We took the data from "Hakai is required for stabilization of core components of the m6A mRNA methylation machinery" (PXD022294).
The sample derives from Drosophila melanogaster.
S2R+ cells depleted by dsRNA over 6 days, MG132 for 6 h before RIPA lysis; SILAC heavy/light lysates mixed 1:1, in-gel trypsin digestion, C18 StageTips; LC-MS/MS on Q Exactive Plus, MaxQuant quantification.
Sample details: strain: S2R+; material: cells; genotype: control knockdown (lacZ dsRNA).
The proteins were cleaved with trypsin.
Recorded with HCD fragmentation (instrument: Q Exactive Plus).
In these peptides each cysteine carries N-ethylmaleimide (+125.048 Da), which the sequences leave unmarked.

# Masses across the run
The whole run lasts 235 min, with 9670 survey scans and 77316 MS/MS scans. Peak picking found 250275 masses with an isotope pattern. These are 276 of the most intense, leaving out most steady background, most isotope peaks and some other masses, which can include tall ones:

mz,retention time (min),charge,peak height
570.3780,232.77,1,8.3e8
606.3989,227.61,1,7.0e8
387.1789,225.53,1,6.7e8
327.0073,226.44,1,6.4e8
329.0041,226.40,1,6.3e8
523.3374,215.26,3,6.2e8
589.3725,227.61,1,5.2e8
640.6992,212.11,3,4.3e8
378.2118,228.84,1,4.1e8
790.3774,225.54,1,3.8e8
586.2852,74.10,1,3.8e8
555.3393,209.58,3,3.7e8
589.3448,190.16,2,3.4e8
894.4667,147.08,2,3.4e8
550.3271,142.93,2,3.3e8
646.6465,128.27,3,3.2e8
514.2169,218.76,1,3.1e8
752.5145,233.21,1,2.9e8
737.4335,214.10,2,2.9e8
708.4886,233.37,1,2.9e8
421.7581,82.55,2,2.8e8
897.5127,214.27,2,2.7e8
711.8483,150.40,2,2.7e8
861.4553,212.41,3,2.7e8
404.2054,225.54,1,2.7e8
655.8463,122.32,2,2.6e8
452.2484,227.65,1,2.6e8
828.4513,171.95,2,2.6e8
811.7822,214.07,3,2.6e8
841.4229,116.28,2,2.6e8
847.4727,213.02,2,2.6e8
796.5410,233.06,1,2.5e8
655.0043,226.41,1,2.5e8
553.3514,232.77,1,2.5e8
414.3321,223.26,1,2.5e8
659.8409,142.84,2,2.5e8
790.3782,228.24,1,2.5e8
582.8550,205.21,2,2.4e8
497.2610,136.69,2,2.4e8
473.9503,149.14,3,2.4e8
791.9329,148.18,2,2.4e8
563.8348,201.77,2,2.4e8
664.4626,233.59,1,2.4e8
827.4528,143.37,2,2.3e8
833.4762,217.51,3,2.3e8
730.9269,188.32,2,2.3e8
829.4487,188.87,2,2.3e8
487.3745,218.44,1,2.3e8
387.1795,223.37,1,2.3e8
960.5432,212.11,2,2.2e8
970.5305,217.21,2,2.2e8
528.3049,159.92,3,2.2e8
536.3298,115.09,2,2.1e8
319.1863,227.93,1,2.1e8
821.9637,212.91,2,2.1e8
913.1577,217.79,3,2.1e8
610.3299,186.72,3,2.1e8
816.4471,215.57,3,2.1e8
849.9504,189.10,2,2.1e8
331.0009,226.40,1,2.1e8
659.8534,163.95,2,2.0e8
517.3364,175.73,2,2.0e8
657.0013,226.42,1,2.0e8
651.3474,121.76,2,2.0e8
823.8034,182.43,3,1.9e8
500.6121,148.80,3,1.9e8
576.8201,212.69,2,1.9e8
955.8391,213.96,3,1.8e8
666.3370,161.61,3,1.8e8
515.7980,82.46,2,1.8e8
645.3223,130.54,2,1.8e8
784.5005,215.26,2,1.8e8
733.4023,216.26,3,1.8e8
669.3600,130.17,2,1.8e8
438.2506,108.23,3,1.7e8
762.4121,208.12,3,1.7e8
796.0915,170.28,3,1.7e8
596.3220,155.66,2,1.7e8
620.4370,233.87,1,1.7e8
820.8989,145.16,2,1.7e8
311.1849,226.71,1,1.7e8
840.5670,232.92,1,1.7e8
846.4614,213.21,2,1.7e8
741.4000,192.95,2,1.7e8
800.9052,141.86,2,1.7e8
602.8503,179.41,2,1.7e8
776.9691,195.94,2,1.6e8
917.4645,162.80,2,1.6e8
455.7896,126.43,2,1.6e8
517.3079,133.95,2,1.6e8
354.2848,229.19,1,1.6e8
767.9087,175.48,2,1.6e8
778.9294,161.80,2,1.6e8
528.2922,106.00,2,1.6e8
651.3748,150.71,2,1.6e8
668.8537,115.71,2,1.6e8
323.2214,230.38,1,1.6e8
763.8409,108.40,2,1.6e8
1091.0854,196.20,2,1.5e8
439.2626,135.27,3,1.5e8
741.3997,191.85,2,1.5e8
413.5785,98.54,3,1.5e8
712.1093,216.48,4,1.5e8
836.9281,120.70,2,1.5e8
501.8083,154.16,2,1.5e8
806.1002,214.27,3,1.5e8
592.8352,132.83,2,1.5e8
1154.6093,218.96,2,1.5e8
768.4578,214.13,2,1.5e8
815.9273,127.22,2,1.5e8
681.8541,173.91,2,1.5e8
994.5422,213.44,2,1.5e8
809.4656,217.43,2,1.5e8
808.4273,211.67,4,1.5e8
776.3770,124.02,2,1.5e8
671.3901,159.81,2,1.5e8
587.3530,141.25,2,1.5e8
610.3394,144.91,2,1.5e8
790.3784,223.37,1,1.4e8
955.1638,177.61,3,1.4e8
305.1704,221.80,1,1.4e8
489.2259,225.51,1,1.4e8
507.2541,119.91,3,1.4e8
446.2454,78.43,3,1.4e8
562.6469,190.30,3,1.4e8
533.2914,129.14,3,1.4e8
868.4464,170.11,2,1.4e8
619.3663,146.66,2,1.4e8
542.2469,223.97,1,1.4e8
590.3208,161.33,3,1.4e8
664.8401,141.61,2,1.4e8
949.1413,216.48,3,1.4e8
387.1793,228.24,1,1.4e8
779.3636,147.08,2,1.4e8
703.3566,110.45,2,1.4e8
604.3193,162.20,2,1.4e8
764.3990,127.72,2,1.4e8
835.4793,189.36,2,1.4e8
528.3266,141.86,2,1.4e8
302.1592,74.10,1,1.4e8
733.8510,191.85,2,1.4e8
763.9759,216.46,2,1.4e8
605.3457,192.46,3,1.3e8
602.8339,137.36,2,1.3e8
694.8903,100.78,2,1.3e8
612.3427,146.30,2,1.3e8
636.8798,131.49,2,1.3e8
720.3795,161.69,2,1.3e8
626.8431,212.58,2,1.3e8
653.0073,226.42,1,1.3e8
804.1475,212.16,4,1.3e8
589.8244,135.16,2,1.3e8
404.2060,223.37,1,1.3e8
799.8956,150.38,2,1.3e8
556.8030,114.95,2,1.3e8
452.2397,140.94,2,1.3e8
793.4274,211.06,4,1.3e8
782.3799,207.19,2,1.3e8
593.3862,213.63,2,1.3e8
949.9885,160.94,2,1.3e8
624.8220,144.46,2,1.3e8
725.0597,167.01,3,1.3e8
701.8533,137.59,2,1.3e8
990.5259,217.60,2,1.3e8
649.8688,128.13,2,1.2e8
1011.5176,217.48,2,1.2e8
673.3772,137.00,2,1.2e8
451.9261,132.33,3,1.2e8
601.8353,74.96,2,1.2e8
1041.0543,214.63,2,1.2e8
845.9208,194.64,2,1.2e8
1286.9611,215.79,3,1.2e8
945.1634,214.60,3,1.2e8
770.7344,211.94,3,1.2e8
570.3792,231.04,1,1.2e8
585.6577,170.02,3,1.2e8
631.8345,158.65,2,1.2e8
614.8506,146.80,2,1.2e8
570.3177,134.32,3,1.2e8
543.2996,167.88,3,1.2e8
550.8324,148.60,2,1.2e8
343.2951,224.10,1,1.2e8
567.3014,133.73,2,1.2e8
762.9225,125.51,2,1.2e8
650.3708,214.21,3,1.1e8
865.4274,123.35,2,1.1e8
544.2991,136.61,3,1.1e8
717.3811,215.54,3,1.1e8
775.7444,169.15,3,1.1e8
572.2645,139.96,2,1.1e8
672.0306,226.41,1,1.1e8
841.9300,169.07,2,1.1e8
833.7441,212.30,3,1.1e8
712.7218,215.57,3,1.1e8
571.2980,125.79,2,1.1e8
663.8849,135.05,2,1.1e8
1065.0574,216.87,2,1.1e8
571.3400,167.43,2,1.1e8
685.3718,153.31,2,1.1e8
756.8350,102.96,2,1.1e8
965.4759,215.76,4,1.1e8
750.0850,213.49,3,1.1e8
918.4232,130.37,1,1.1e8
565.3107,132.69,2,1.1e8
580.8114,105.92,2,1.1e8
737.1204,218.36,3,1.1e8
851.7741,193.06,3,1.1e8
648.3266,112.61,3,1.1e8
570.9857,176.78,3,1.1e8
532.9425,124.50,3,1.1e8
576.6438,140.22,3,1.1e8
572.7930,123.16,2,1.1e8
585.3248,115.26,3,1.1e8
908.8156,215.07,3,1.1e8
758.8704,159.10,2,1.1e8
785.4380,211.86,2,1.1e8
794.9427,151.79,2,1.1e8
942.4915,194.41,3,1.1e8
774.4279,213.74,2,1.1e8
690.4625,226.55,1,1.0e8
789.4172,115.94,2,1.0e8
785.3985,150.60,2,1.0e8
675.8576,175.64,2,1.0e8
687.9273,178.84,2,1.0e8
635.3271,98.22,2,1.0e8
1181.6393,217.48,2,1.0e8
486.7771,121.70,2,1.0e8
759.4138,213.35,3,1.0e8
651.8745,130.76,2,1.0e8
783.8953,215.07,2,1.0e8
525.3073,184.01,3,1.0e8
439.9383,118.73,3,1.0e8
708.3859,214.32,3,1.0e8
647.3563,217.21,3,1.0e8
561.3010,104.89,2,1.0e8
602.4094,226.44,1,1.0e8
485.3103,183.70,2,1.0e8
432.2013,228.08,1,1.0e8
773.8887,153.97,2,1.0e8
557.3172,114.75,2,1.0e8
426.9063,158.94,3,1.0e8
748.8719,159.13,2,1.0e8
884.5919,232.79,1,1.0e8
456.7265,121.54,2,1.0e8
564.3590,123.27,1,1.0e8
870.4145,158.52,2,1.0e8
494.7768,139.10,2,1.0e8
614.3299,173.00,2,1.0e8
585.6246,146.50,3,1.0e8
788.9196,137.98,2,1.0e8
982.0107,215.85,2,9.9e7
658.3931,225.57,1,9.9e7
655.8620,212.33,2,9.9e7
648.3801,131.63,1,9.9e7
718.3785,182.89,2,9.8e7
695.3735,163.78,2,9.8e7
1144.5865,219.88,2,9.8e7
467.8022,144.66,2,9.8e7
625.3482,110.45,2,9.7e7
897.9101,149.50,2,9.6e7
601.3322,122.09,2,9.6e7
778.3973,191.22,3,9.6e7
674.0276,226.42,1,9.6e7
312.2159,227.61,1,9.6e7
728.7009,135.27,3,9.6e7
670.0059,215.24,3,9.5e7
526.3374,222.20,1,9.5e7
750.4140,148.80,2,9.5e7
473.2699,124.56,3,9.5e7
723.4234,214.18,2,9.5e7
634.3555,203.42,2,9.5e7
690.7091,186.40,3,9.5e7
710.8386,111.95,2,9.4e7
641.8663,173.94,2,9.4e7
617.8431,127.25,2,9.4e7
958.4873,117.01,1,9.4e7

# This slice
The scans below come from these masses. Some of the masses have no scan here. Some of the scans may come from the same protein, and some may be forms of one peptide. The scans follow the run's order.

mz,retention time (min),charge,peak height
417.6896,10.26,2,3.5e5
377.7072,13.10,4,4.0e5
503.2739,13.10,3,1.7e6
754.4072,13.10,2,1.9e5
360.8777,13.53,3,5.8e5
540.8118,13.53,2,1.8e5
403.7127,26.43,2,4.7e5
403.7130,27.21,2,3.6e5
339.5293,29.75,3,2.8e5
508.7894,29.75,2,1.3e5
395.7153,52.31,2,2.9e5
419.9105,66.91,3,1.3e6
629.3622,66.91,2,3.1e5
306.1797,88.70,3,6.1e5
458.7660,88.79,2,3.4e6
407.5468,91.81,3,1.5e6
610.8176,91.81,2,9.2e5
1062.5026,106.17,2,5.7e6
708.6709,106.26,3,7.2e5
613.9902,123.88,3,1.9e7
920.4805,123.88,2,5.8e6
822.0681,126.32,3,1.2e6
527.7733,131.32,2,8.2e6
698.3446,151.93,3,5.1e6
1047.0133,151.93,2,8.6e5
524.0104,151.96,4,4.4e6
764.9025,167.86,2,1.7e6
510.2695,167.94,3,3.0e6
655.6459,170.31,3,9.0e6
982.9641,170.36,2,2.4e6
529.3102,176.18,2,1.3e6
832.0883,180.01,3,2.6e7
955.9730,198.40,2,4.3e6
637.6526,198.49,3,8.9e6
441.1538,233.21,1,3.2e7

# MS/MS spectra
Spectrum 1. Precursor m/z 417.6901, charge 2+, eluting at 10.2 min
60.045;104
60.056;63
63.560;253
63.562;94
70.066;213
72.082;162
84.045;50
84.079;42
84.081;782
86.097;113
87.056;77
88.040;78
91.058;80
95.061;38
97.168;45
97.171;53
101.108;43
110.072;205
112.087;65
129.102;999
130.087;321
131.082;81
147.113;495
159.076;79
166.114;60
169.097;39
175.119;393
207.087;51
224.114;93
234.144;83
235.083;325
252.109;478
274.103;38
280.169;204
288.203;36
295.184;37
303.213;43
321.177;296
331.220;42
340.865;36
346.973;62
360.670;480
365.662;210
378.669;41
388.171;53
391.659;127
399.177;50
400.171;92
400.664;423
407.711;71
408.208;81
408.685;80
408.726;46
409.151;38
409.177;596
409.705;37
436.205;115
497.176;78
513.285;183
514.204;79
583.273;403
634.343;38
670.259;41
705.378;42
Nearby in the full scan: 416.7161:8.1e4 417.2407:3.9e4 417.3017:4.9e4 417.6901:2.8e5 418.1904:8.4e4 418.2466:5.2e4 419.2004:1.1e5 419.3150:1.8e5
Annotation:
60.045,S immonium
84.081,K-NH3 immonium
87.056,a1
88.040,D immonium
101.108,K immonium
110.072,H immonium
129.102,y1-H2O
130.087,y1-NH3
147.113,y1
224.114,a2
234.144,y2
235.083,b2-NH3
252.109,b2
321.177,y3
360.670,y6 2+
399.177,b3
408.685,precursor-H2O 2+
409.177,precursor-NH3 2+
436.205,y4
497.176,b4-NH3
514.204,b4
583.273,y5
670.259,b6-H2O
Rank 1: NHFDSSK
Confidence in the match: 99%
Protein: a variant or close relative of Karst, isoform E (kst, A8JNJ6)

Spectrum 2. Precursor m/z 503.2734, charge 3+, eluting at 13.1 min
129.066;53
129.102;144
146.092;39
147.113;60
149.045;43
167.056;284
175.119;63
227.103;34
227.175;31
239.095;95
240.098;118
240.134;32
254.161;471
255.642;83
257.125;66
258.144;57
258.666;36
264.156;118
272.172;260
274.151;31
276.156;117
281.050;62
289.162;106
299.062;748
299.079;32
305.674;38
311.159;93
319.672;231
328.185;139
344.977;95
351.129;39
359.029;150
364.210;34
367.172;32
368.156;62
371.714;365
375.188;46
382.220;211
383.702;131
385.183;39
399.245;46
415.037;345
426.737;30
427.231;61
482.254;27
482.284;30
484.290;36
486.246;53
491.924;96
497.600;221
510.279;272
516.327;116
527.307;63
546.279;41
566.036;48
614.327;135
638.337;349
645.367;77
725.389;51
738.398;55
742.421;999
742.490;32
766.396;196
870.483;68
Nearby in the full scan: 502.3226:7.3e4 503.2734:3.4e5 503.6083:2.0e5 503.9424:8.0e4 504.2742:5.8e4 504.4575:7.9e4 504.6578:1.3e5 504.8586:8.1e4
Annotation:
129.102,y1-H2O
147.113,y1
227.103,int PE
254.161,b2
255.642,b4 2+
257.125,int QQ
258.666,y4 2+
311.159,b5-NH3 2+
319.672,b5 2+
364.210,b3-H2O
371.714,y6 2+
375.188,b6-NH3 2+
382.220,b3
383.702,b6 2+
385.183,int QQQ
426.737,y7-H2O 2+
427.231,y7-NH3 2+
482.284,a4
497.600,precursor-NH3 3+
510.279,b4
516.327,y4
638.337,b5
645.367,y5
725.389,y6-NH3
738.398,a6
742.421,y6
766.396,b6
870.483,y7
Rank 1: RPQQQQPENVRK
Confidence in the match: 99%
Protein: a variant or close relative of Karst, isoform E (kst, A8JNJ6)

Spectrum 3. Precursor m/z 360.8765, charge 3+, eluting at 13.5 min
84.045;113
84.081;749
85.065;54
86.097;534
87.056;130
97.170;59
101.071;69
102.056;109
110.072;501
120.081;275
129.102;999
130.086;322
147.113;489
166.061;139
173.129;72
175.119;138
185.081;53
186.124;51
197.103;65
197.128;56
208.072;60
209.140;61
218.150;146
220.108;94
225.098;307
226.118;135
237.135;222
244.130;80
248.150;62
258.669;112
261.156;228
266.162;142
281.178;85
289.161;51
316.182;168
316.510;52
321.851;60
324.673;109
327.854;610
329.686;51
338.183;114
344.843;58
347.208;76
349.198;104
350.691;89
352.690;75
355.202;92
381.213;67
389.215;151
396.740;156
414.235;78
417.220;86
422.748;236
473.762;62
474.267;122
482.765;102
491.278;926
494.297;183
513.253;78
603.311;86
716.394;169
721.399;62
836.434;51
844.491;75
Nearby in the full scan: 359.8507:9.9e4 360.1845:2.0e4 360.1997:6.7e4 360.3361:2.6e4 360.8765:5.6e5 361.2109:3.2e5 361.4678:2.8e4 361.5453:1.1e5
Annotation:
84.045,E-H2O immonium
84.081,K-NH3 immonium
86.097,L/I immonium
87.056,N immonium
102.056,E immonium
110.072,H immonium
129.102,y1-H2O
130.086,y1-NH3
147.113,y1
209.140,a2
237.135,b2
244.130,y2-NH3
261.156,y2
266.162,int HK
327.854,y8 3+
352.690,b6-NH3 2+
355.202,precursor-NH3 3+
414.235,y7-NH3 2+
422.748,y7 2+
474.267,y4
482.765,y8-NH3 2+
491.278,y8 2+
603.311,y5
716.394,y6
721.399,b6
844.491,y7
Rank 1: VHKIENVNK
Confidence in the match: 99%
Protein: Karst, isoform E (kst, A8JNJ6)

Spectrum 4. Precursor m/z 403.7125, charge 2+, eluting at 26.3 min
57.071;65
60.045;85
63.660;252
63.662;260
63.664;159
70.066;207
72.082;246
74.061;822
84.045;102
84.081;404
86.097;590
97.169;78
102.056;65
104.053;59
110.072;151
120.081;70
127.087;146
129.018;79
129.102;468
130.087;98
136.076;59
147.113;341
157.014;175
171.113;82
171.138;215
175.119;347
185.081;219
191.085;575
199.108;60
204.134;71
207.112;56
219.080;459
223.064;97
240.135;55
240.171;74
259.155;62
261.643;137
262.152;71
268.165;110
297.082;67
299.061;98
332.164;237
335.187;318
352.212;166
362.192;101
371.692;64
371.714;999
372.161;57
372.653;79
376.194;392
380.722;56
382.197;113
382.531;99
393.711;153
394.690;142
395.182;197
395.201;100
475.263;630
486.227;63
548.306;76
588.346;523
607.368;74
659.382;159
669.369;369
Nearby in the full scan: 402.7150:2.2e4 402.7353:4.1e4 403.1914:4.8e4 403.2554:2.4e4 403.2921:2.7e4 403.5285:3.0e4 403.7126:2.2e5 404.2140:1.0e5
Annotation:
60.045,S immonium
72.082,V immonium
86.097,L/I immonium
104.053,M immonium
175.119,y1
191.085,a2
219.080,b2
262.152,y2
268.165,b3-CH4SO
332.164,b3
371.714,precursor-CH4SO 2+
376.194,y3
395.201,precursor-NH3 2+
475.263,y4
588.346,y5
659.382,y6
Rank 1: M[+15.9949]ALVNSR
Confidence in the match: 99%
Protein: a variant or close relative of Karst, isoform E (kst, A8JNJ6)

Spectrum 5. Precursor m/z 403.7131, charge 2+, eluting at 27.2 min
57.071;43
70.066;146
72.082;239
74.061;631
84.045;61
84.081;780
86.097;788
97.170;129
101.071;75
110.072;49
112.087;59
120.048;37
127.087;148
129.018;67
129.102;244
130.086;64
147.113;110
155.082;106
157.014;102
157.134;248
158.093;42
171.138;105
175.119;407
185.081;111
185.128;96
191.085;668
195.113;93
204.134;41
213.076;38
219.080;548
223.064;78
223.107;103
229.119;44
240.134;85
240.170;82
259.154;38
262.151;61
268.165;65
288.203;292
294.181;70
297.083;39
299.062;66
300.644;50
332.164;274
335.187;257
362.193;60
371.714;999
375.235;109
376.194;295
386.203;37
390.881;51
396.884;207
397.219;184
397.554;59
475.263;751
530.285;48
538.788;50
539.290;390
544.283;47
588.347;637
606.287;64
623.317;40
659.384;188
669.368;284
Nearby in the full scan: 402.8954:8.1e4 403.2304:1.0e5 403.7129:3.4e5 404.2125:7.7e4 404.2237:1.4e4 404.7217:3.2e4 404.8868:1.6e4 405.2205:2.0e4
Same precursor as scan 4. Recurring here: that scan's b2, b3, y1, y2, y3, y4, y5 and y6.
Annotation:
72.082,V immonium
86.097,L/I immonium
112.087,R-NH3 immonium
120.048,a1
155.082,b2-CH4SO
158.093,y1-NH3
175.119,y1
191.085,a2
219.080,b2
262.151,y2
268.165,b3-CH4SO
332.164,b3
371.714,precursor-CH4SO 2+
376.194,y3
475.263,y4
588.347,y5
659.384,y6
Rank 1: M[+15.9949]ALVNSR
Confidence in the match: 99%
Protein: a variant or close relative of Karst, isoform E (kst, A8JNJ6)

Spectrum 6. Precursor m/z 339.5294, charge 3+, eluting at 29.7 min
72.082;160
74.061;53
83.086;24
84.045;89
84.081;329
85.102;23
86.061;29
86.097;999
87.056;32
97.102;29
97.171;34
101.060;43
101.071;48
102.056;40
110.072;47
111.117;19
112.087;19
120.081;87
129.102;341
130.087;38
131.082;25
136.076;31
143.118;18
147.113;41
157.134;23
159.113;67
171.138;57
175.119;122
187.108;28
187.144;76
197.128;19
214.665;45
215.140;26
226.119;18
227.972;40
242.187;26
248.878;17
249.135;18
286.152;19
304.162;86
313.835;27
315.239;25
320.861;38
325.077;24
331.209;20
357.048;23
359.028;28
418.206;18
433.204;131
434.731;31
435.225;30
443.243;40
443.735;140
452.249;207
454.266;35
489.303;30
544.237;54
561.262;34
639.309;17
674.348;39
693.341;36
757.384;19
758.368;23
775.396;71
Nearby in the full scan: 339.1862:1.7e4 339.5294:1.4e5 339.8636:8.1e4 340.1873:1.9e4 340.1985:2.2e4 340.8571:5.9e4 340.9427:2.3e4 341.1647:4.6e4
Annotation:
74.061,T immonium
84.045,E-H2O immonium
84.081,K-NH3 immonium
86.097,L/I immonium
101.071,Q immonium
102.056,E immonium
112.087,R-NH3 immonium
175.119,y1
187.144,int TL-CO
197.128,int TL-H2O
215.140,int TL
242.187,b2
286.152,y2-H2O
304.162,y2
315.239,a3
433.204,y3
443.243,y7-H2O 2+
443.735,y7-NH3 2+
452.249,y7 2+
544.237,y4-NH3
561.262,y4
674.348,y5
757.384,y6-H2O
758.368,y6-NH3
775.396,y6
Rank 1: IKTLQEER
Confidence in the match: 99%
Protein: Karst, isoform E (kst, A8JNJ6)

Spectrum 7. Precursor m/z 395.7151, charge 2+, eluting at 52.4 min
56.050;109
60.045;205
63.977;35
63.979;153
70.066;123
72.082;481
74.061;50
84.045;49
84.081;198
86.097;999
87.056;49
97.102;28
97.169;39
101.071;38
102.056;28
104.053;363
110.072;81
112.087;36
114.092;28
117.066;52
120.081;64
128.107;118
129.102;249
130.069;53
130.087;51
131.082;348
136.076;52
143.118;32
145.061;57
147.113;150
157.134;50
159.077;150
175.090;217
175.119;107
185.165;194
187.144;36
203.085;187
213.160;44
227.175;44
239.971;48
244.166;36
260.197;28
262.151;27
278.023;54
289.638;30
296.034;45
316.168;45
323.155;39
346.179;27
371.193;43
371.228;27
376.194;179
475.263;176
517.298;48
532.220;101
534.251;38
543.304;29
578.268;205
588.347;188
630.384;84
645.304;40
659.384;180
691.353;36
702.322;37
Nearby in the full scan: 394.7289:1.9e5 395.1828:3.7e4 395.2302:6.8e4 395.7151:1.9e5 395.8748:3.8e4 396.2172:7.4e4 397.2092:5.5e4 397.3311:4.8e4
Against scan 4, the neutral mass is about 15.99 Da lighter. Shared peaks include that scan's y1, y2, y3, y4, y5 and y6. Shifted by that mass: that scan's b2 to 203.085, b3 to 316.168.
Annotation:
60.045,S immonium
72.082,V immonium
86.097,L/I immonium
87.056,N immonium
104.053,M immonium
112.087,R-NH3 immonium
175.090,a2
175.119,y1
185.165,int LV-CO
203.085,b2
213.160,int LV
262.151,y2
316.168,b3
376.194,y3
475.263,y4
588.347,y5
659.384,y6
Rank 1: MALVNSR
Confidence in the match: 99%
Protein: a variant or close relative of Karst, isoform E (kst, A8JNJ6)

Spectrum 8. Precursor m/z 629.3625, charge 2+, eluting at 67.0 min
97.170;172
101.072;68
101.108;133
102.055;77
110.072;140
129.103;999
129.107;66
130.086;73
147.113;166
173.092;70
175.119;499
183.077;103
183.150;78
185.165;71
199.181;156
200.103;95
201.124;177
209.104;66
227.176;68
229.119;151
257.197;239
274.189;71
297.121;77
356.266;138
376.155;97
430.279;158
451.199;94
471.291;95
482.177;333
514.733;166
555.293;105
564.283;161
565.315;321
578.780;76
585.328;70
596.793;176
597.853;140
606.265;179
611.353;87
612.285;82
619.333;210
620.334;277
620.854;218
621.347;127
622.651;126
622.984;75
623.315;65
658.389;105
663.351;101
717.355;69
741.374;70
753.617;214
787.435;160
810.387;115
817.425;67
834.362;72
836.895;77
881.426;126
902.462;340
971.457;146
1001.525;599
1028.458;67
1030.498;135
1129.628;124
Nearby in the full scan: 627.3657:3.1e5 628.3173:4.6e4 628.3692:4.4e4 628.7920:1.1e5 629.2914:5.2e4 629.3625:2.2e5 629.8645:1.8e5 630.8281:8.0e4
Annotation:
101.108,a1
102.055,E immonium
175.119,y1
257.197,b2
356.266,b3
430.279,y4
471.291,b4
565.315,y10 2+
620.854,precursor-NH3 2+
658.389,y6
787.435,y7
902.462,y8
1001.525,y9
1129.628,y10
Rank 1: KKVDELDAALR
Confidence in the match: 99%
Protein: a variant or close relative of Karst, isoform E (kst, A8JNJ6)

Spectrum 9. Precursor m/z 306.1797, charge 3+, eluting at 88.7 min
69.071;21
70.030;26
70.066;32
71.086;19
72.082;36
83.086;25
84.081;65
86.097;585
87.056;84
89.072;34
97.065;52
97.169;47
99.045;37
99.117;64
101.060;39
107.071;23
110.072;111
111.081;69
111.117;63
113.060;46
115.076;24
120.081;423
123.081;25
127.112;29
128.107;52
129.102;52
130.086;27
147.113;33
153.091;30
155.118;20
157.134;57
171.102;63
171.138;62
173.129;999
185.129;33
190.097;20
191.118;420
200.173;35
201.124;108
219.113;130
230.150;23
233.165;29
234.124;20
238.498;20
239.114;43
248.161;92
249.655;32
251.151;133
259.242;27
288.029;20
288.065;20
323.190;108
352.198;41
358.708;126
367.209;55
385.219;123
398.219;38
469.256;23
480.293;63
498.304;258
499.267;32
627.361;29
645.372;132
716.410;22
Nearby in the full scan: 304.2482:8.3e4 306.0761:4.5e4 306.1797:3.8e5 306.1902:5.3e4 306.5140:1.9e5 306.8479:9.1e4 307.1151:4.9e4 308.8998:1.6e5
Annotation:
84.081,K-NH3 immonium
86.097,L/I immonium
110.072,H immonium
120.081,F immonium
129.102,y1-H2O
130.086,y1-NH3
147.113,y1
157.134,int LA-CO
173.129,a2
185.129,int LA
191.118,int AF-CO
201.124,b2
219.113,int AF
230.150,y2-H2O
239.114,int HT
248.161,y2
249.655,y4 2+
251.151,int LH
323.190,y5 2+
352.198,int LHT
358.708,y6 2+
367.209,y3-H2O
385.219,y3
398.219,int FLH
469.256,int AFLH
480.293,y4-H2O
498.304,y4
499.267,int FLHT
627.361,y5-H2O
645.372,y5
716.410,y6
Rank 1: SLAFLHTK
Confidence in the match: 99%
Protein: Karst, isoform E (kst, A8JNJ6)

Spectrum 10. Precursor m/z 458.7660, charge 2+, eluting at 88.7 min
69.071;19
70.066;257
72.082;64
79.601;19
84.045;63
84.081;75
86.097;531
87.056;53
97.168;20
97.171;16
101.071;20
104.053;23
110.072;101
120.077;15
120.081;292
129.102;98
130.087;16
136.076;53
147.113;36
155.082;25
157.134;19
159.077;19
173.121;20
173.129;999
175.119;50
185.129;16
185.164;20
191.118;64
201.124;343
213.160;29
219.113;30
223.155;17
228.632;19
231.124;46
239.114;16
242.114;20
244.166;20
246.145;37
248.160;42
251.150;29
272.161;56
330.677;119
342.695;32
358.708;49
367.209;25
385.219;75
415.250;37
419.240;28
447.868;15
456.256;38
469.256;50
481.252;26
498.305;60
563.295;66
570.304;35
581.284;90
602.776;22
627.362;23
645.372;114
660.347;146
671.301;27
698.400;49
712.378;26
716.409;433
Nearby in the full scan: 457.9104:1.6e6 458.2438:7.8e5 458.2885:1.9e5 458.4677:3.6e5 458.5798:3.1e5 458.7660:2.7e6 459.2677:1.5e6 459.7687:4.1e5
The same neutral mass as scan 9, in a different charge state and at about the same time. Shared peaks include that scan's b2, y1, y2, y3, y4, y5, y6 and y6 2+.
Annotation:
84.081,K-NH3 immonium
86.097,L/I immonium
110.072,H immonium
120.081,F immonium
129.102,y1-H2O
130.087,y1-NH3
147.113,y1
157.134,int LA-CO
173.129,a2
185.129,int LA
201.124,b2
223.155,int LH-CO
239.114,int HT
244.166,a3
248.160,y2
251.150,int LH
272.161,b3
358.708,y6 2+
367.209,y3-H2O
385.219,y3
415.250,y7 2+
469.256,int AFLH
498.305,y4
627.362,y5-H2O
645.372,y5
698.400,y6-H2O
716.409,y6
Rank 1: SLAFLHTK
Confidence in the match: 99%
Protein: Karst, isoform E (kst, A8JNJ6)
Probable second peptide in the scan: FADKHIPGSPFR [z=3] - y1 175.119, b2 219.113, y3 419.240, y5 563.295, y6 660.347, b6 712.378

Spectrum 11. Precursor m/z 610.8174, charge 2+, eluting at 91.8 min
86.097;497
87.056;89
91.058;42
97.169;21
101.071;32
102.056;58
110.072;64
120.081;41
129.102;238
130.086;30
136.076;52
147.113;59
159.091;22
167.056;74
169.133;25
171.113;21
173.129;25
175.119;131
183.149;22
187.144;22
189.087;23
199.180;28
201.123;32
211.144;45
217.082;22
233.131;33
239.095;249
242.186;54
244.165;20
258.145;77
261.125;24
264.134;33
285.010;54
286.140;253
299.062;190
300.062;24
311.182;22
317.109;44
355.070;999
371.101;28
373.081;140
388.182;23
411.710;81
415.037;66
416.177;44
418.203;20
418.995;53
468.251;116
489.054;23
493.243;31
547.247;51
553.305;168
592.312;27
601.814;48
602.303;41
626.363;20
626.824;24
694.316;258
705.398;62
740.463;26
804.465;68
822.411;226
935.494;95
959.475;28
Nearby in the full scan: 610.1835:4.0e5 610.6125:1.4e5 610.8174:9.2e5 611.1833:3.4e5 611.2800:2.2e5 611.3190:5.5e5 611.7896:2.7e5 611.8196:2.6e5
Annotation:
86.097,L/I immonium
87.056,N immonium
102.056,E immonium
120.081,F immonium
175.119,y1
258.145,a3
286.140,b3
411.710,y6 2+
418.203,y3
468.251,y7 2+
547.247,y4
553.305,y9 2+
601.814,precursor-H2O 2+
602.303,precursor-NH3 2+
694.316,y5
822.411,y6
935.494,y7
Rank 1: DGIIKFENER
Confidence in the match: 99%
Protein: Karst, isoform E (kst, A8JNJ6)

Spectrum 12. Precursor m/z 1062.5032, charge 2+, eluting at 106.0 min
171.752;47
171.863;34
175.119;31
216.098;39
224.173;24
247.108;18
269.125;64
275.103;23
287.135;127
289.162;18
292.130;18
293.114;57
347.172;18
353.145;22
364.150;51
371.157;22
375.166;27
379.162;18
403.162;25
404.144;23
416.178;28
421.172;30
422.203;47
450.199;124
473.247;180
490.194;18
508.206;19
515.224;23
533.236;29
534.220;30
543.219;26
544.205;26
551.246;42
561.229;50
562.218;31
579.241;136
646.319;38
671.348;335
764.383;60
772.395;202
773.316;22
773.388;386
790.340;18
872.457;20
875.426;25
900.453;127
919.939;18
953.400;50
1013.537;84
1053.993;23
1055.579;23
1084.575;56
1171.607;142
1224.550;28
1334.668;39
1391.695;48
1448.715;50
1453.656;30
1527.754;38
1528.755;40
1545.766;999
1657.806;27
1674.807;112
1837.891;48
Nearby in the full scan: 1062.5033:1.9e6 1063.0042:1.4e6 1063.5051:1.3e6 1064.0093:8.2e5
Annotation:
175.119,y1
216.098,int SQ
269.125,b3-H2O
275.103,int YE-H2O
287.135,b3
289.162,y2
292.130,int QY
293.114,int YE
375.166,int PGGY
379.162,int SQY
403.162,int QYE-H2O
421.172,int QYE
422.203,a4
450.199,b4
473.247,y4
508.206,int SQYE
533.236,int PGGYSA
551.246,a5
561.229,b5-H2O
562.218,b5-NH3
579.241,b5
671.348,y6
764.383,y15-H2O 2+
772.395,y7
773.316,b8-NH3
773.388,y15 2+
790.340,b8
900.453,y8
953.400,b9
1013.537,y9
1053.993,precursor-NH3 2+
1084.575,y10
1171.607,y11
1224.550,b12
1334.668,y12
1391.695,y13
1448.715,y14
1453.656,b14
1527.754,y15-H2O
1528.755,y15-H2O iso1
1545.766,y15
1674.807,y16
Rank 1: ASQYEPGGYSALQTPTPSNR
Confidence in the match: 99%
Protein: Karst, isoform E (kst, A8JNJ6)

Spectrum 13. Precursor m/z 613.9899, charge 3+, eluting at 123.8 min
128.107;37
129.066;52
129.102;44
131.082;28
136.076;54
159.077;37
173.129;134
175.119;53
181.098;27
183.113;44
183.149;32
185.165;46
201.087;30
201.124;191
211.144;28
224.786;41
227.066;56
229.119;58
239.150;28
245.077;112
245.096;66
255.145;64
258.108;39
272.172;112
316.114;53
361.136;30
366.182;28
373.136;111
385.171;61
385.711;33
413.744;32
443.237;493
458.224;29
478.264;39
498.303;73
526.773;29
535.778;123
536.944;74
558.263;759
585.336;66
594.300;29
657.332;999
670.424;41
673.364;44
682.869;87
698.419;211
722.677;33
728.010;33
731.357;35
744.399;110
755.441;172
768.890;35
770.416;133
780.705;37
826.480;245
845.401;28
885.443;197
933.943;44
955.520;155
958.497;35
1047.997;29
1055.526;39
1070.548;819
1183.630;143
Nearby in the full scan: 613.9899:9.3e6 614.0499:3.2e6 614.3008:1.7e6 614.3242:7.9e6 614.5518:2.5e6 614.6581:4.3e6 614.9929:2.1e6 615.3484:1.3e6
Annotation:
129.066,int GA
173.129,int SI-CO
175.119,y1
183.113,int SI-H2O
201.087,int AE
201.124,int SI
227.066,int ED-H2O
229.119,int DI
239.150,b2-NH3
245.077,int ED
255.145,y2-NH3
258.108,int GAE
272.172,y2
316.114,int AED
373.136,int GAED
385.711,y7 2+
413.744,b8 2+
443.237,y4
478.264,b9 2+
498.303,b4
526.773,b10-H2O 2+
535.778,b10 2+
558.263,y5
585.336,b5
657.332,y6
670.424,a6
698.419,b6
755.441,b7
770.416,y7
826.480,b8
885.443,y8
955.520,b9
1070.548,b10
1183.630,b11
Rank 1: VRLESIGAEDIVDGNPR
Confidence in the match: 99%
Protein: Karst, isoform E (kst, A8JNJ6)

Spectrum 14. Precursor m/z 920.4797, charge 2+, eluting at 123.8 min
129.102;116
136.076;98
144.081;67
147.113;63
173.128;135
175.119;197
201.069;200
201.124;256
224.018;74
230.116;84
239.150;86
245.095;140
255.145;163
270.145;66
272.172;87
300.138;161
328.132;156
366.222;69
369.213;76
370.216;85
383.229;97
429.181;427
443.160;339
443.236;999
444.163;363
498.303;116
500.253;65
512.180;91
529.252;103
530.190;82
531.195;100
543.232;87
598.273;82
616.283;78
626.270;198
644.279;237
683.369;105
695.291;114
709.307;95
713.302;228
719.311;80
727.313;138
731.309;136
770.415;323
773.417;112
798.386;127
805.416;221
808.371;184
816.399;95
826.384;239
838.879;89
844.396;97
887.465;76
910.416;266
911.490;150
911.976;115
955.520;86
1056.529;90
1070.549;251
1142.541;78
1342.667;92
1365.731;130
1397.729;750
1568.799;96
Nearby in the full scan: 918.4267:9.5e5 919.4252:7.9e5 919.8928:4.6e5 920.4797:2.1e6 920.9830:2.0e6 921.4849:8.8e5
The same neutral mass as scan 13, in a different charge state and at about the same time. The peaks in common include scan 13's b4, b9, b10, y1, y2, y4 and y7.
Annotation:
175.119,y1
239.150,b2-NH3
255.145,y2-NH3
272.172,y2
443.236,y4
498.303,b4
770.415,y7
911.976,precursor-NH3 2+
955.520,b9
1070.549,b10
1142.541,y11
1342.667,y13
1397.729,b13
1568.799,b15
Rank 1: VRLESIGAEDIVDGNPR
Confidence in the match: 90%
Protein: Karst, isoform E (kst, A8JNJ6)

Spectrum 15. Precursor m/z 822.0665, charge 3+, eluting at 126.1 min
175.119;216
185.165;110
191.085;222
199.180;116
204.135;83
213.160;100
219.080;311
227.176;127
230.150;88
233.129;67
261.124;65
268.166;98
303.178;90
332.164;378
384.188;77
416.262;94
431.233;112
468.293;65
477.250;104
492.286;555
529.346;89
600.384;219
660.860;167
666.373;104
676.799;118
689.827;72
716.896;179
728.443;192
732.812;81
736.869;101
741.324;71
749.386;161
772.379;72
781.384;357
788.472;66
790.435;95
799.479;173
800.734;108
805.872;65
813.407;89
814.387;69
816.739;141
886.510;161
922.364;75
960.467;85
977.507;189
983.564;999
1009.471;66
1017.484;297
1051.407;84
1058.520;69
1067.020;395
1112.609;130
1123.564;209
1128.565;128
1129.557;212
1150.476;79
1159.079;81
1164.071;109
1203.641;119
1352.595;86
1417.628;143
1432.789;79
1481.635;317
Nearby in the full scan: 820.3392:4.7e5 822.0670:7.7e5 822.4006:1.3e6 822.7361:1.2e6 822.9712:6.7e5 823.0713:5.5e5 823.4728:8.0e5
Compared with scan 5, this peptide measures about 1657.77 Da heavier. The peaks in common include scan 5's b2, b3 and y1.
Annotation:
175.119,y1
185.165,int LV-CO
191.085,a2
199.180,int LL-CO
213.160,int LV
219.080,b2
227.176,int LL
268.166,b3-CH4SO
303.178,y2
332.164,b3
384.188,int PSAQ
416.262,y3
431.233,b4
492.286,y9 2+
529.346,y4
600.384,y5
676.799,b12 2+
728.443,y6
732.812,b13-NH3 2+
741.324,b13 2+
772.379,y14-H2O 2+
781.384,y14 2+
799.479,y7
800.734,precursor-CH4SO 3+
886.510,y8
960.467,y17 2+
983.564,y9
1017.484,y18 2+
1067.020,y19 2+
1112.609,y10
1123.564,y20 2+
1159.079,y21 2+
1352.595,b12
1417.628,b13-CH4SO
1481.635,b13
Rank 1: M[+15.9949]ALVNSRDYGNDEPSAQALLQR
Confidence in the match: 99%
Protein: a variant or close relative of Karst, isoform E (kst, A8JNJ6)

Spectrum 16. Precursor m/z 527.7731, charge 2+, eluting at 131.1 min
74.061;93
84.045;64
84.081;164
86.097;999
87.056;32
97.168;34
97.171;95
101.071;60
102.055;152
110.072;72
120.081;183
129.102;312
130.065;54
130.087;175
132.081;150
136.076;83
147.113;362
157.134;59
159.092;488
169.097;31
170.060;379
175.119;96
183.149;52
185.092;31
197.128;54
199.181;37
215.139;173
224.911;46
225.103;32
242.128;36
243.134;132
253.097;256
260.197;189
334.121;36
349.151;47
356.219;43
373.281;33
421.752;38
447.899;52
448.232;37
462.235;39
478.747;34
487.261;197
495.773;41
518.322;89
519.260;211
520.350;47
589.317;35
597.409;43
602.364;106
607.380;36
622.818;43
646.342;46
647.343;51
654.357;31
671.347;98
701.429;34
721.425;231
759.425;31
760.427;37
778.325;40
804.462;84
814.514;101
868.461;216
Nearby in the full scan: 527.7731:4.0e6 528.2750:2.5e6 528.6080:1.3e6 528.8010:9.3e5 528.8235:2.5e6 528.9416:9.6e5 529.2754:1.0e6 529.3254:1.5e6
Annotation:
84.081,K-NH3 immonium
86.097,L/I immonium
87.056,N immonium
120.081,F immonium
129.102,y1-H2O
130.087,y1-NH3
147.113,y1
159.092,W immonium
260.197,y2
334.121,b2
349.151,int NSF
373.281,y3
462.235,int NSFL
495.773,precursor-CH4SO 2+
519.260,precursor-NH3 2+
520.350,y4
607.380,y5
721.425,y6
778.325,b6-NH3
804.462,y7-CH4SO
868.461,y7
Rank 1: WM[+15.9949]NSFLIK
Confidence in the match: 99%
Protein: Karst, isoform E (kst, A8JNJ6)

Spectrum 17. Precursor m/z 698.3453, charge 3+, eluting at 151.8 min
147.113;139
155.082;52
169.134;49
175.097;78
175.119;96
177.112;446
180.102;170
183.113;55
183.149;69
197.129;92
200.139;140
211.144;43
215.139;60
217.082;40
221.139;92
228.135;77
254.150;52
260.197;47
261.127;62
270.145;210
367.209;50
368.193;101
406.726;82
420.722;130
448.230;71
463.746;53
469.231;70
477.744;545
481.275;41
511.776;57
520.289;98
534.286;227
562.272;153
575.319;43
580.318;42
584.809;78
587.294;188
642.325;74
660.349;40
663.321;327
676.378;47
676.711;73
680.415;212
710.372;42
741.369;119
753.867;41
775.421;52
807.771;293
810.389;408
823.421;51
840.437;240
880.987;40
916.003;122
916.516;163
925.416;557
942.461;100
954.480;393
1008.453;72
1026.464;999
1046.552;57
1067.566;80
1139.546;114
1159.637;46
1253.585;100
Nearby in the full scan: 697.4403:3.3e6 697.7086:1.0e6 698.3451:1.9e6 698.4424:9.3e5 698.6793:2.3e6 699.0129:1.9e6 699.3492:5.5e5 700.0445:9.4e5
Annotation:
155.082,int PG
175.119,y1
197.129,int IT-H2O
200.139,int NI-CO
215.139,int IT
217.082,int TD
228.135,int NI
254.150,int PGV
367.209,b3
368.193,int PGVN
420.722,b8 2+
448.230,y3
469.231,b9-NH3 2+
477.744,b9 2+
481.275,int PGVNI
534.286,b10 2+
562.272,y4
584.809,b11 2+
587.294,b5
642.325,b12 2+
663.321,y5
741.369,b7
753.867,y13 2+
810.389,y6
840.437,b8
925.416,y7
954.480,b9
1008.453,y8-H2O
1026.464,y8
1067.566,b10
1139.546,y9
1253.585,y10
Rank 1: KTHGYPGVNITDFTNSWR
Confidence in the match: 99%
Protein: Karst, isoform E (kst, A8JNJ6)

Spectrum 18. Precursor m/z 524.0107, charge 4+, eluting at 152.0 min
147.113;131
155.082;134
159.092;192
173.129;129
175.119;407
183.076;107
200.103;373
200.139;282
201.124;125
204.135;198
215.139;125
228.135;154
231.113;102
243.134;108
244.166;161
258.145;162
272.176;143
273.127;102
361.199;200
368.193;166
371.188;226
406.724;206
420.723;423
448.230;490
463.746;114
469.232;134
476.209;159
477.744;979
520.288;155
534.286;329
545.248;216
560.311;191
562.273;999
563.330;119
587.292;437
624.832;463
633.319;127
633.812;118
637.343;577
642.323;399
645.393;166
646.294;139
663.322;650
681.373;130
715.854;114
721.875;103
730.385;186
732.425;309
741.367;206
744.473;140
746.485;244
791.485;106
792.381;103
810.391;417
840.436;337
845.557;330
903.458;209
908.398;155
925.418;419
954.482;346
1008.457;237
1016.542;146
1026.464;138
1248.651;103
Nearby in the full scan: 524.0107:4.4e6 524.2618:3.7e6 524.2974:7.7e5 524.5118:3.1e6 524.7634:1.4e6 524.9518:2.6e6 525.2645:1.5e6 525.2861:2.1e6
Same neutral mass as scan 17, at another charge and at about the same time. Recurring here: that scan's b12 2+, y1, y3, y4, y5, y6, y7 and y8.
Annotation:
155.082,int PG
159.092,W immonium
175.119,y1
200.139,int NI-CO
215.139,int IT
228.135,int NI
273.127,y4-NH3 2+
361.199,y2
368.193,int PGVN
371.188,b7 2+
420.723,b8 2+
448.230,y3
469.232,b9-NH3 2+
477.744,b9 2+
534.286,b10 2+
545.248,y4-NH3
562.273,y4
587.292,b5
633.319,b12-H2O 2+
633.812,b12-NH3 2+
642.323,b12 2+
646.294,y5-NH3
663.322,y5
715.854,b13 2+
741.367,b7
792.381,y6-H2O
810.391,y6
840.436,b8
908.398,y7-NH3
925.418,y7
954.482,b9
1008.457,y8-H2O
1026.464,y8
Rank 1: KTHGYPGVNITDFTNSWR
Confidence in the match: 99%
Protein: Karst, isoform E (kst, A8JNJ6)

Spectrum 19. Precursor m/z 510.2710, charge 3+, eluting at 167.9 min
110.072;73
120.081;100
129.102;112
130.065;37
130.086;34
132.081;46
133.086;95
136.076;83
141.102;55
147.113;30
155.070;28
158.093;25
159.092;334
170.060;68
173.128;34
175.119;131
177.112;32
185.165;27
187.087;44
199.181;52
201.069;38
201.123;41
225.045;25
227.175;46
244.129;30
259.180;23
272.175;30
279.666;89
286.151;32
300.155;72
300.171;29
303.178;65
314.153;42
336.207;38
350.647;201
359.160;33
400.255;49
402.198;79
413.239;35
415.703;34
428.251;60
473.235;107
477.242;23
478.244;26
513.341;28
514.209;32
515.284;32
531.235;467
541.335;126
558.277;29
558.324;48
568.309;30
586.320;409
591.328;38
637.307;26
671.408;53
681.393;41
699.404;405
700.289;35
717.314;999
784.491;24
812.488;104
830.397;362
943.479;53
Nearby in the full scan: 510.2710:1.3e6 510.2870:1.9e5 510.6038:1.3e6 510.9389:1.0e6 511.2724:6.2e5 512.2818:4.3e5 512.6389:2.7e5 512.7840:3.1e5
Annotation:
158.093,y1-NH3
159.092,W immonium
175.119,y1
199.181,int LL-CO
227.175,int LL
244.129,int KD
272.175,int LW-CO
286.151,y2-NH3
300.155,int DAL
300.171,int LW
303.178,y2
350.647,y4-NH3 2+
359.160,y4 2+
402.198,b4
413.239,int DALL
415.703,y5 2+
428.251,int KDAL
473.235,b5
514.209,y3-NH3
531.235,y3
558.324,a6
568.309,b6-H2O
586.320,b6
671.408,a7
681.393,b7-H2O
699.404,b7
700.289,y4-NH3
717.314,y4
784.491,a8
812.488,b8
830.397,y5
943.479,y6
Rank 1: SAKDALLLWCQR
Confidence in the match: 99%
Protein: Karst, isoform E (kst, A8JNJ6)

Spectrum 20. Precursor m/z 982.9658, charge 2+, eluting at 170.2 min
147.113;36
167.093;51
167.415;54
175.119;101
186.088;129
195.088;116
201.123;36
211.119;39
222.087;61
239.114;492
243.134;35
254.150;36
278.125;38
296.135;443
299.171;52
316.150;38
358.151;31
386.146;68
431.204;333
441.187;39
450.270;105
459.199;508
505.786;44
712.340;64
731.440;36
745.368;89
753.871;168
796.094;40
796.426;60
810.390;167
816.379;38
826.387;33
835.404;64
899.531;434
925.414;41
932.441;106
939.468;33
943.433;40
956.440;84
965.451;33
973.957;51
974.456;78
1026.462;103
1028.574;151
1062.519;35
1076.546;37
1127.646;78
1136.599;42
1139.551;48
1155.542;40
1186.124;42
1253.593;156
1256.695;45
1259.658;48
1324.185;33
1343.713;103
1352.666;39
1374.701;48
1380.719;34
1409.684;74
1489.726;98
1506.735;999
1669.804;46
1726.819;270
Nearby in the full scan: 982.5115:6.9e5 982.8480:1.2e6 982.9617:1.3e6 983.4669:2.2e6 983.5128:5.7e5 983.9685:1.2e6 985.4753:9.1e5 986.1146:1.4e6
Relative to scan 18, this peptide measures about 128.10 Da lighter. The peaks in common include that scan's y1, y6, y7 and y8. Moved by the same mass: that scan's b5 to 459.199 (b4 here), b8 to 712.340 (b7 here), b9 to 826.387 (b8 here).
Annotation:
167.093,int HG-CO
175.119,y1
195.088,int HG
211.119,a2
239.114,b2
254.150,int PGV
278.125,b3-H2O
296.135,b3
358.151,int HGY
431.204,y3-NH3
441.187,b4-H2O
459.199,b4
712.340,b7
753.871,y13 2+
810.390,y6
826.387,b8
835.404,y14 2+
925.414,y7
932.441,y16 2+
939.468,b9
973.957,precursor-H2O 2+
974.456,precursor-NH3 2+
1026.462,y8
1139.551,y9
1155.542,b11
1253.593,y10
1352.666,y11
1409.684,y12
1506.735,y13
1669.804,y14
1726.819,y15
Rank 1: THGYPGVNITDFTNSWR
Confidence in the match: 99%
Protein: Karst, isoform E (kst, A8JNJ6)

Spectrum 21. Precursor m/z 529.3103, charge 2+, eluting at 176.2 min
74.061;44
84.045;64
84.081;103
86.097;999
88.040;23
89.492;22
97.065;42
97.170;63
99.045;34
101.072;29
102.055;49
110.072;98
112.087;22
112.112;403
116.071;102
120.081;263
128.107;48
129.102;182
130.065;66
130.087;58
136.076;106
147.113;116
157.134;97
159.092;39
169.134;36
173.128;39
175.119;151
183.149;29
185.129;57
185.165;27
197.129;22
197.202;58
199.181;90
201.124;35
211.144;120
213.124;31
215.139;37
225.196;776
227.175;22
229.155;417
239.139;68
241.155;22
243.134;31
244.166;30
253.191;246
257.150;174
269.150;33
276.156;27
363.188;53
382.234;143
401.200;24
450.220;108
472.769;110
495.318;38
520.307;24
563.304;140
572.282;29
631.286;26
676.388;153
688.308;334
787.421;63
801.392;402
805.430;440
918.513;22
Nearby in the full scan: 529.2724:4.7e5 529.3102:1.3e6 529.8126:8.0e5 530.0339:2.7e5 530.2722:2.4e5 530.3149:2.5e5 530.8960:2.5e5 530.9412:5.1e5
Annotation:
84.045,E-H2O immonium
84.081,K-NH3 immonium
86.097,L/I immonium
102.055,E immonium
112.112,a1
129.102,y1-H2O
130.087,y1-NH3
147.113,y1
173.128,int IS-CO
199.181,int II-CO
201.124,int IS
215.139,int LE-CO
225.196,a2
227.175,int II
243.134,int LE
253.191,b2
276.156,y2
363.188,y3
382.234,b3
450.220,y4
495.318,b4
520.307,precursor-H2O 2+
563.304,y5
676.388,y6
787.421,y7-H2O
805.430,y7
918.513,y8
Rank 1: [+26.0157]-LLEIISSEK
Confidence in the match: 85%
Protein: Karst, isoform E (kst, A8JNJ6)

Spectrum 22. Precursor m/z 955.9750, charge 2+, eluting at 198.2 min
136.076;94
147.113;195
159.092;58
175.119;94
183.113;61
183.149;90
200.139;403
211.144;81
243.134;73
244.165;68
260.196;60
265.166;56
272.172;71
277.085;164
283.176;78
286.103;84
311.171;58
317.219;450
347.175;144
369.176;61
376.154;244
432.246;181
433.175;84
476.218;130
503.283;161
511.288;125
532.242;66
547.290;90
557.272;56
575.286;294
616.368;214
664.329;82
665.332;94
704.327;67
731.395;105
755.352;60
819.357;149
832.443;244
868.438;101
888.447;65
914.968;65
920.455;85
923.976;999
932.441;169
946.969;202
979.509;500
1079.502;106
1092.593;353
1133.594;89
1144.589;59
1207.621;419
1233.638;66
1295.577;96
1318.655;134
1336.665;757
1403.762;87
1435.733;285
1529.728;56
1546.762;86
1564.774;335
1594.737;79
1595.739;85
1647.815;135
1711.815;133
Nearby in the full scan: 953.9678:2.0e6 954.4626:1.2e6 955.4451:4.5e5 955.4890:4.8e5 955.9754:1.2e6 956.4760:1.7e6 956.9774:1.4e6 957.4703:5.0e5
Annotation:
147.113,y1
183.113,b2-NH3
200.139,b2
260.196,y2
277.085,int M[+15.9949]E
283.176,b3-CH4SO
317.219,y3
347.175,b3
376.154,int M[+15.9949]EV
432.246,y4
476.218,b4
503.283,y5
511.288,b5-CH4SO
547.290,a5
557.272,b5-H2O
575.286,b5
616.368,y6
704.327,b6
731.395,y7
755.352,b7-CH4SO
819.357,b7
832.443,y8
868.438,b8-CH4SO
920.455,y16 2+
923.976,precursor-CH4SO 2+
932.441,b8
946.969,precursor-H2O 2+
979.509,y9
1079.502,b9
1092.593,y10
1207.621,y11
1295.577,b11
1318.655,y12-H2O
1336.665,y12
1435.733,y13
1546.762,y14-H2O
1564.774,y14
1594.737,b14
1595.739,b14 iso1
1647.815,y15-CH4SO
1711.815,y15
Rank 1: AKM[+15.9949]EVEDLFTDLADGIK
Confidence in the match: 99%
Protein: Karst, isoform E (kst, A8JNJ6)

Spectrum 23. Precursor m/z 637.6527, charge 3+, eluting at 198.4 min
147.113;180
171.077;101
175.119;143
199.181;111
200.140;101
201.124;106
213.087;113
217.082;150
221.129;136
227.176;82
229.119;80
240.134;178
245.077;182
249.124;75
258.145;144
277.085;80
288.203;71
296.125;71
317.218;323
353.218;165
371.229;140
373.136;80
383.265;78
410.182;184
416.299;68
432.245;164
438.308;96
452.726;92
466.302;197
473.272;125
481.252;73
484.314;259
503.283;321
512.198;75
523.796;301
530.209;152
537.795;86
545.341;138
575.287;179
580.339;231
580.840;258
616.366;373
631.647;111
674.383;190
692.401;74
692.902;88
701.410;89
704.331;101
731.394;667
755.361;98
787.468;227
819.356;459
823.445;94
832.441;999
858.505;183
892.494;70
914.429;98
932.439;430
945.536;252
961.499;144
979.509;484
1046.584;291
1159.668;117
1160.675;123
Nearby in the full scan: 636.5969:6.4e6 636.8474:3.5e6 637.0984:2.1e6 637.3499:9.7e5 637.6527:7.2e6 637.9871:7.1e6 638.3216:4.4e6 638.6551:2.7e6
Same neutral mass as scan 22, in a different charge state and at about the same time. Recurring here: scan 22's y1, y3, y4, y5, y6, y7, y8 and y9.
Annotation:
147.113,y1
200.140,b2
201.124,int EV-CO
217.082,int TD
221.129,int FT-CO
229.119,int EV
245.077,int ED
249.124,int FT
277.085,int M[+15.9949]E
317.218,y3
410.182,b7 2+
432.245,y4
481.252,y9-H2O 2+
503.283,y5
537.795,y10-H2O 2+
575.287,b5
616.366,y6
631.647,precursor-H2O 3+
704.331,b6
731.394,y7
755.361,b7-CH4SO
819.356,b7
832.441,y8
914.429,b8-H2O
932.439,b8
961.499,y9-H2O
979.509,y9
Rank 1: AKM[+15.9949]EVEDLFTDLADGIK
Confidence in the match: 99%
Protein: Karst, isoform E (kst, A8JNJ6)
Probable second peptide in the scan: EKLLPDTTDEQLLTSALEEKLR [z=4] - y1 175.119, b2 258.145, y2 288.203, b3 371.229, y3 416.299, b4 484.314, y4 545.341, y5 674.383, y6 787.468, y7 858.505, y8 945.536, y9 1046.584, y10 1159.668

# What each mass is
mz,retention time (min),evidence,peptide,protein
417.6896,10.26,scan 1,NHFDSSK,a variant or close relative of kst
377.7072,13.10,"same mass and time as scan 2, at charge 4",RPQQQQPENVRK,a variant or close relative of kst
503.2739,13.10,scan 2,RPQQQQPENVRK,a variant or close relative of kst
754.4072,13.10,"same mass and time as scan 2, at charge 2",RPQQQQPENVRK,a variant or close relative of kst
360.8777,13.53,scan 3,VHKIENVNK,kst
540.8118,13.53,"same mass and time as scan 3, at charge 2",VHKIENVNK,kst
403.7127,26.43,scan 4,M[+15.9949]ALVNSR,a variant or close relative of kst
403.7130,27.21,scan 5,M[+15.9949]ALVNSR,a variant or close relative of kst
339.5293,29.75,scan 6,IKTLQEER,kst
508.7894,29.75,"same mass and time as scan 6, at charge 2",IKTLQEER,kst
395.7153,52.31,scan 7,MALVNSR,a variant or close relative of kst
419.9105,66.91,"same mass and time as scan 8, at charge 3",KKVDELDAALR,a variant or close relative of kst
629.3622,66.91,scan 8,KKVDELDAALR,a variant or close relative of kst
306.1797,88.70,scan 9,SLAFLHTK,kst
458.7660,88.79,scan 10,SLAFLHTK,kst
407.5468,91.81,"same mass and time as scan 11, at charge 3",DGIIKFENER,kst
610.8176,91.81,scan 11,DGIIKFENER,kst
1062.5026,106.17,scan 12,ASQYEPGGYSALQTPTPSNR,kst
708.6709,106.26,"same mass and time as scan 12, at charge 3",ASQYEPGGYSALQTPTPSNR,kst
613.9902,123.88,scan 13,VRLESIGAEDIVDGNPR,kst
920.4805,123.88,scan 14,VRLESIGAEDIVDGNPR,kst
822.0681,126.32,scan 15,M[+15.9949]ALVNSRDYGNDEPSAQALLQR,a variant or close relative of kst
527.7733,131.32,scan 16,WM[+15.9949]NSFLIK,kst
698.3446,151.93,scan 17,KTHGYPGVNITDFTNSWR,kst
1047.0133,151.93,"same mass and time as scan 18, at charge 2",KTHGYPGVNITDFTNSWR,kst
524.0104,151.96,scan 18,KTHGYPGVNITDFTNSWR,kst
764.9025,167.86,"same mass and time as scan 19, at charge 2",SAKDALLLWCQR,kst
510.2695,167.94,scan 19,SAKDALLLWCQR,kst
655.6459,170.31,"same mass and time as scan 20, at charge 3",THGYPGVNITDFTNSWR,kst
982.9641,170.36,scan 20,THGYPGVNITDFTNSWR,kst
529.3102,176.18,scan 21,[+26.0157]-LLEIISSEK,kst
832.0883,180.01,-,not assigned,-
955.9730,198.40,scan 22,AKM[+15.9949]EVEDLFTDLADGIK,kst
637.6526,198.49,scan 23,AKM[+15.9949]EVEDLFTDLADGIK,kst
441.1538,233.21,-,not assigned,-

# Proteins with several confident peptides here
- Scans 1, 2, 3, 4, 5, 6, 7, 8, 9, 10, 11, 12, 13, 14, 15, 16, 17, 18, 19, 20, 21, 22 and 23: 17 peptides of Karst, isoform E (kst, A8JNJ6) or of its close relatives.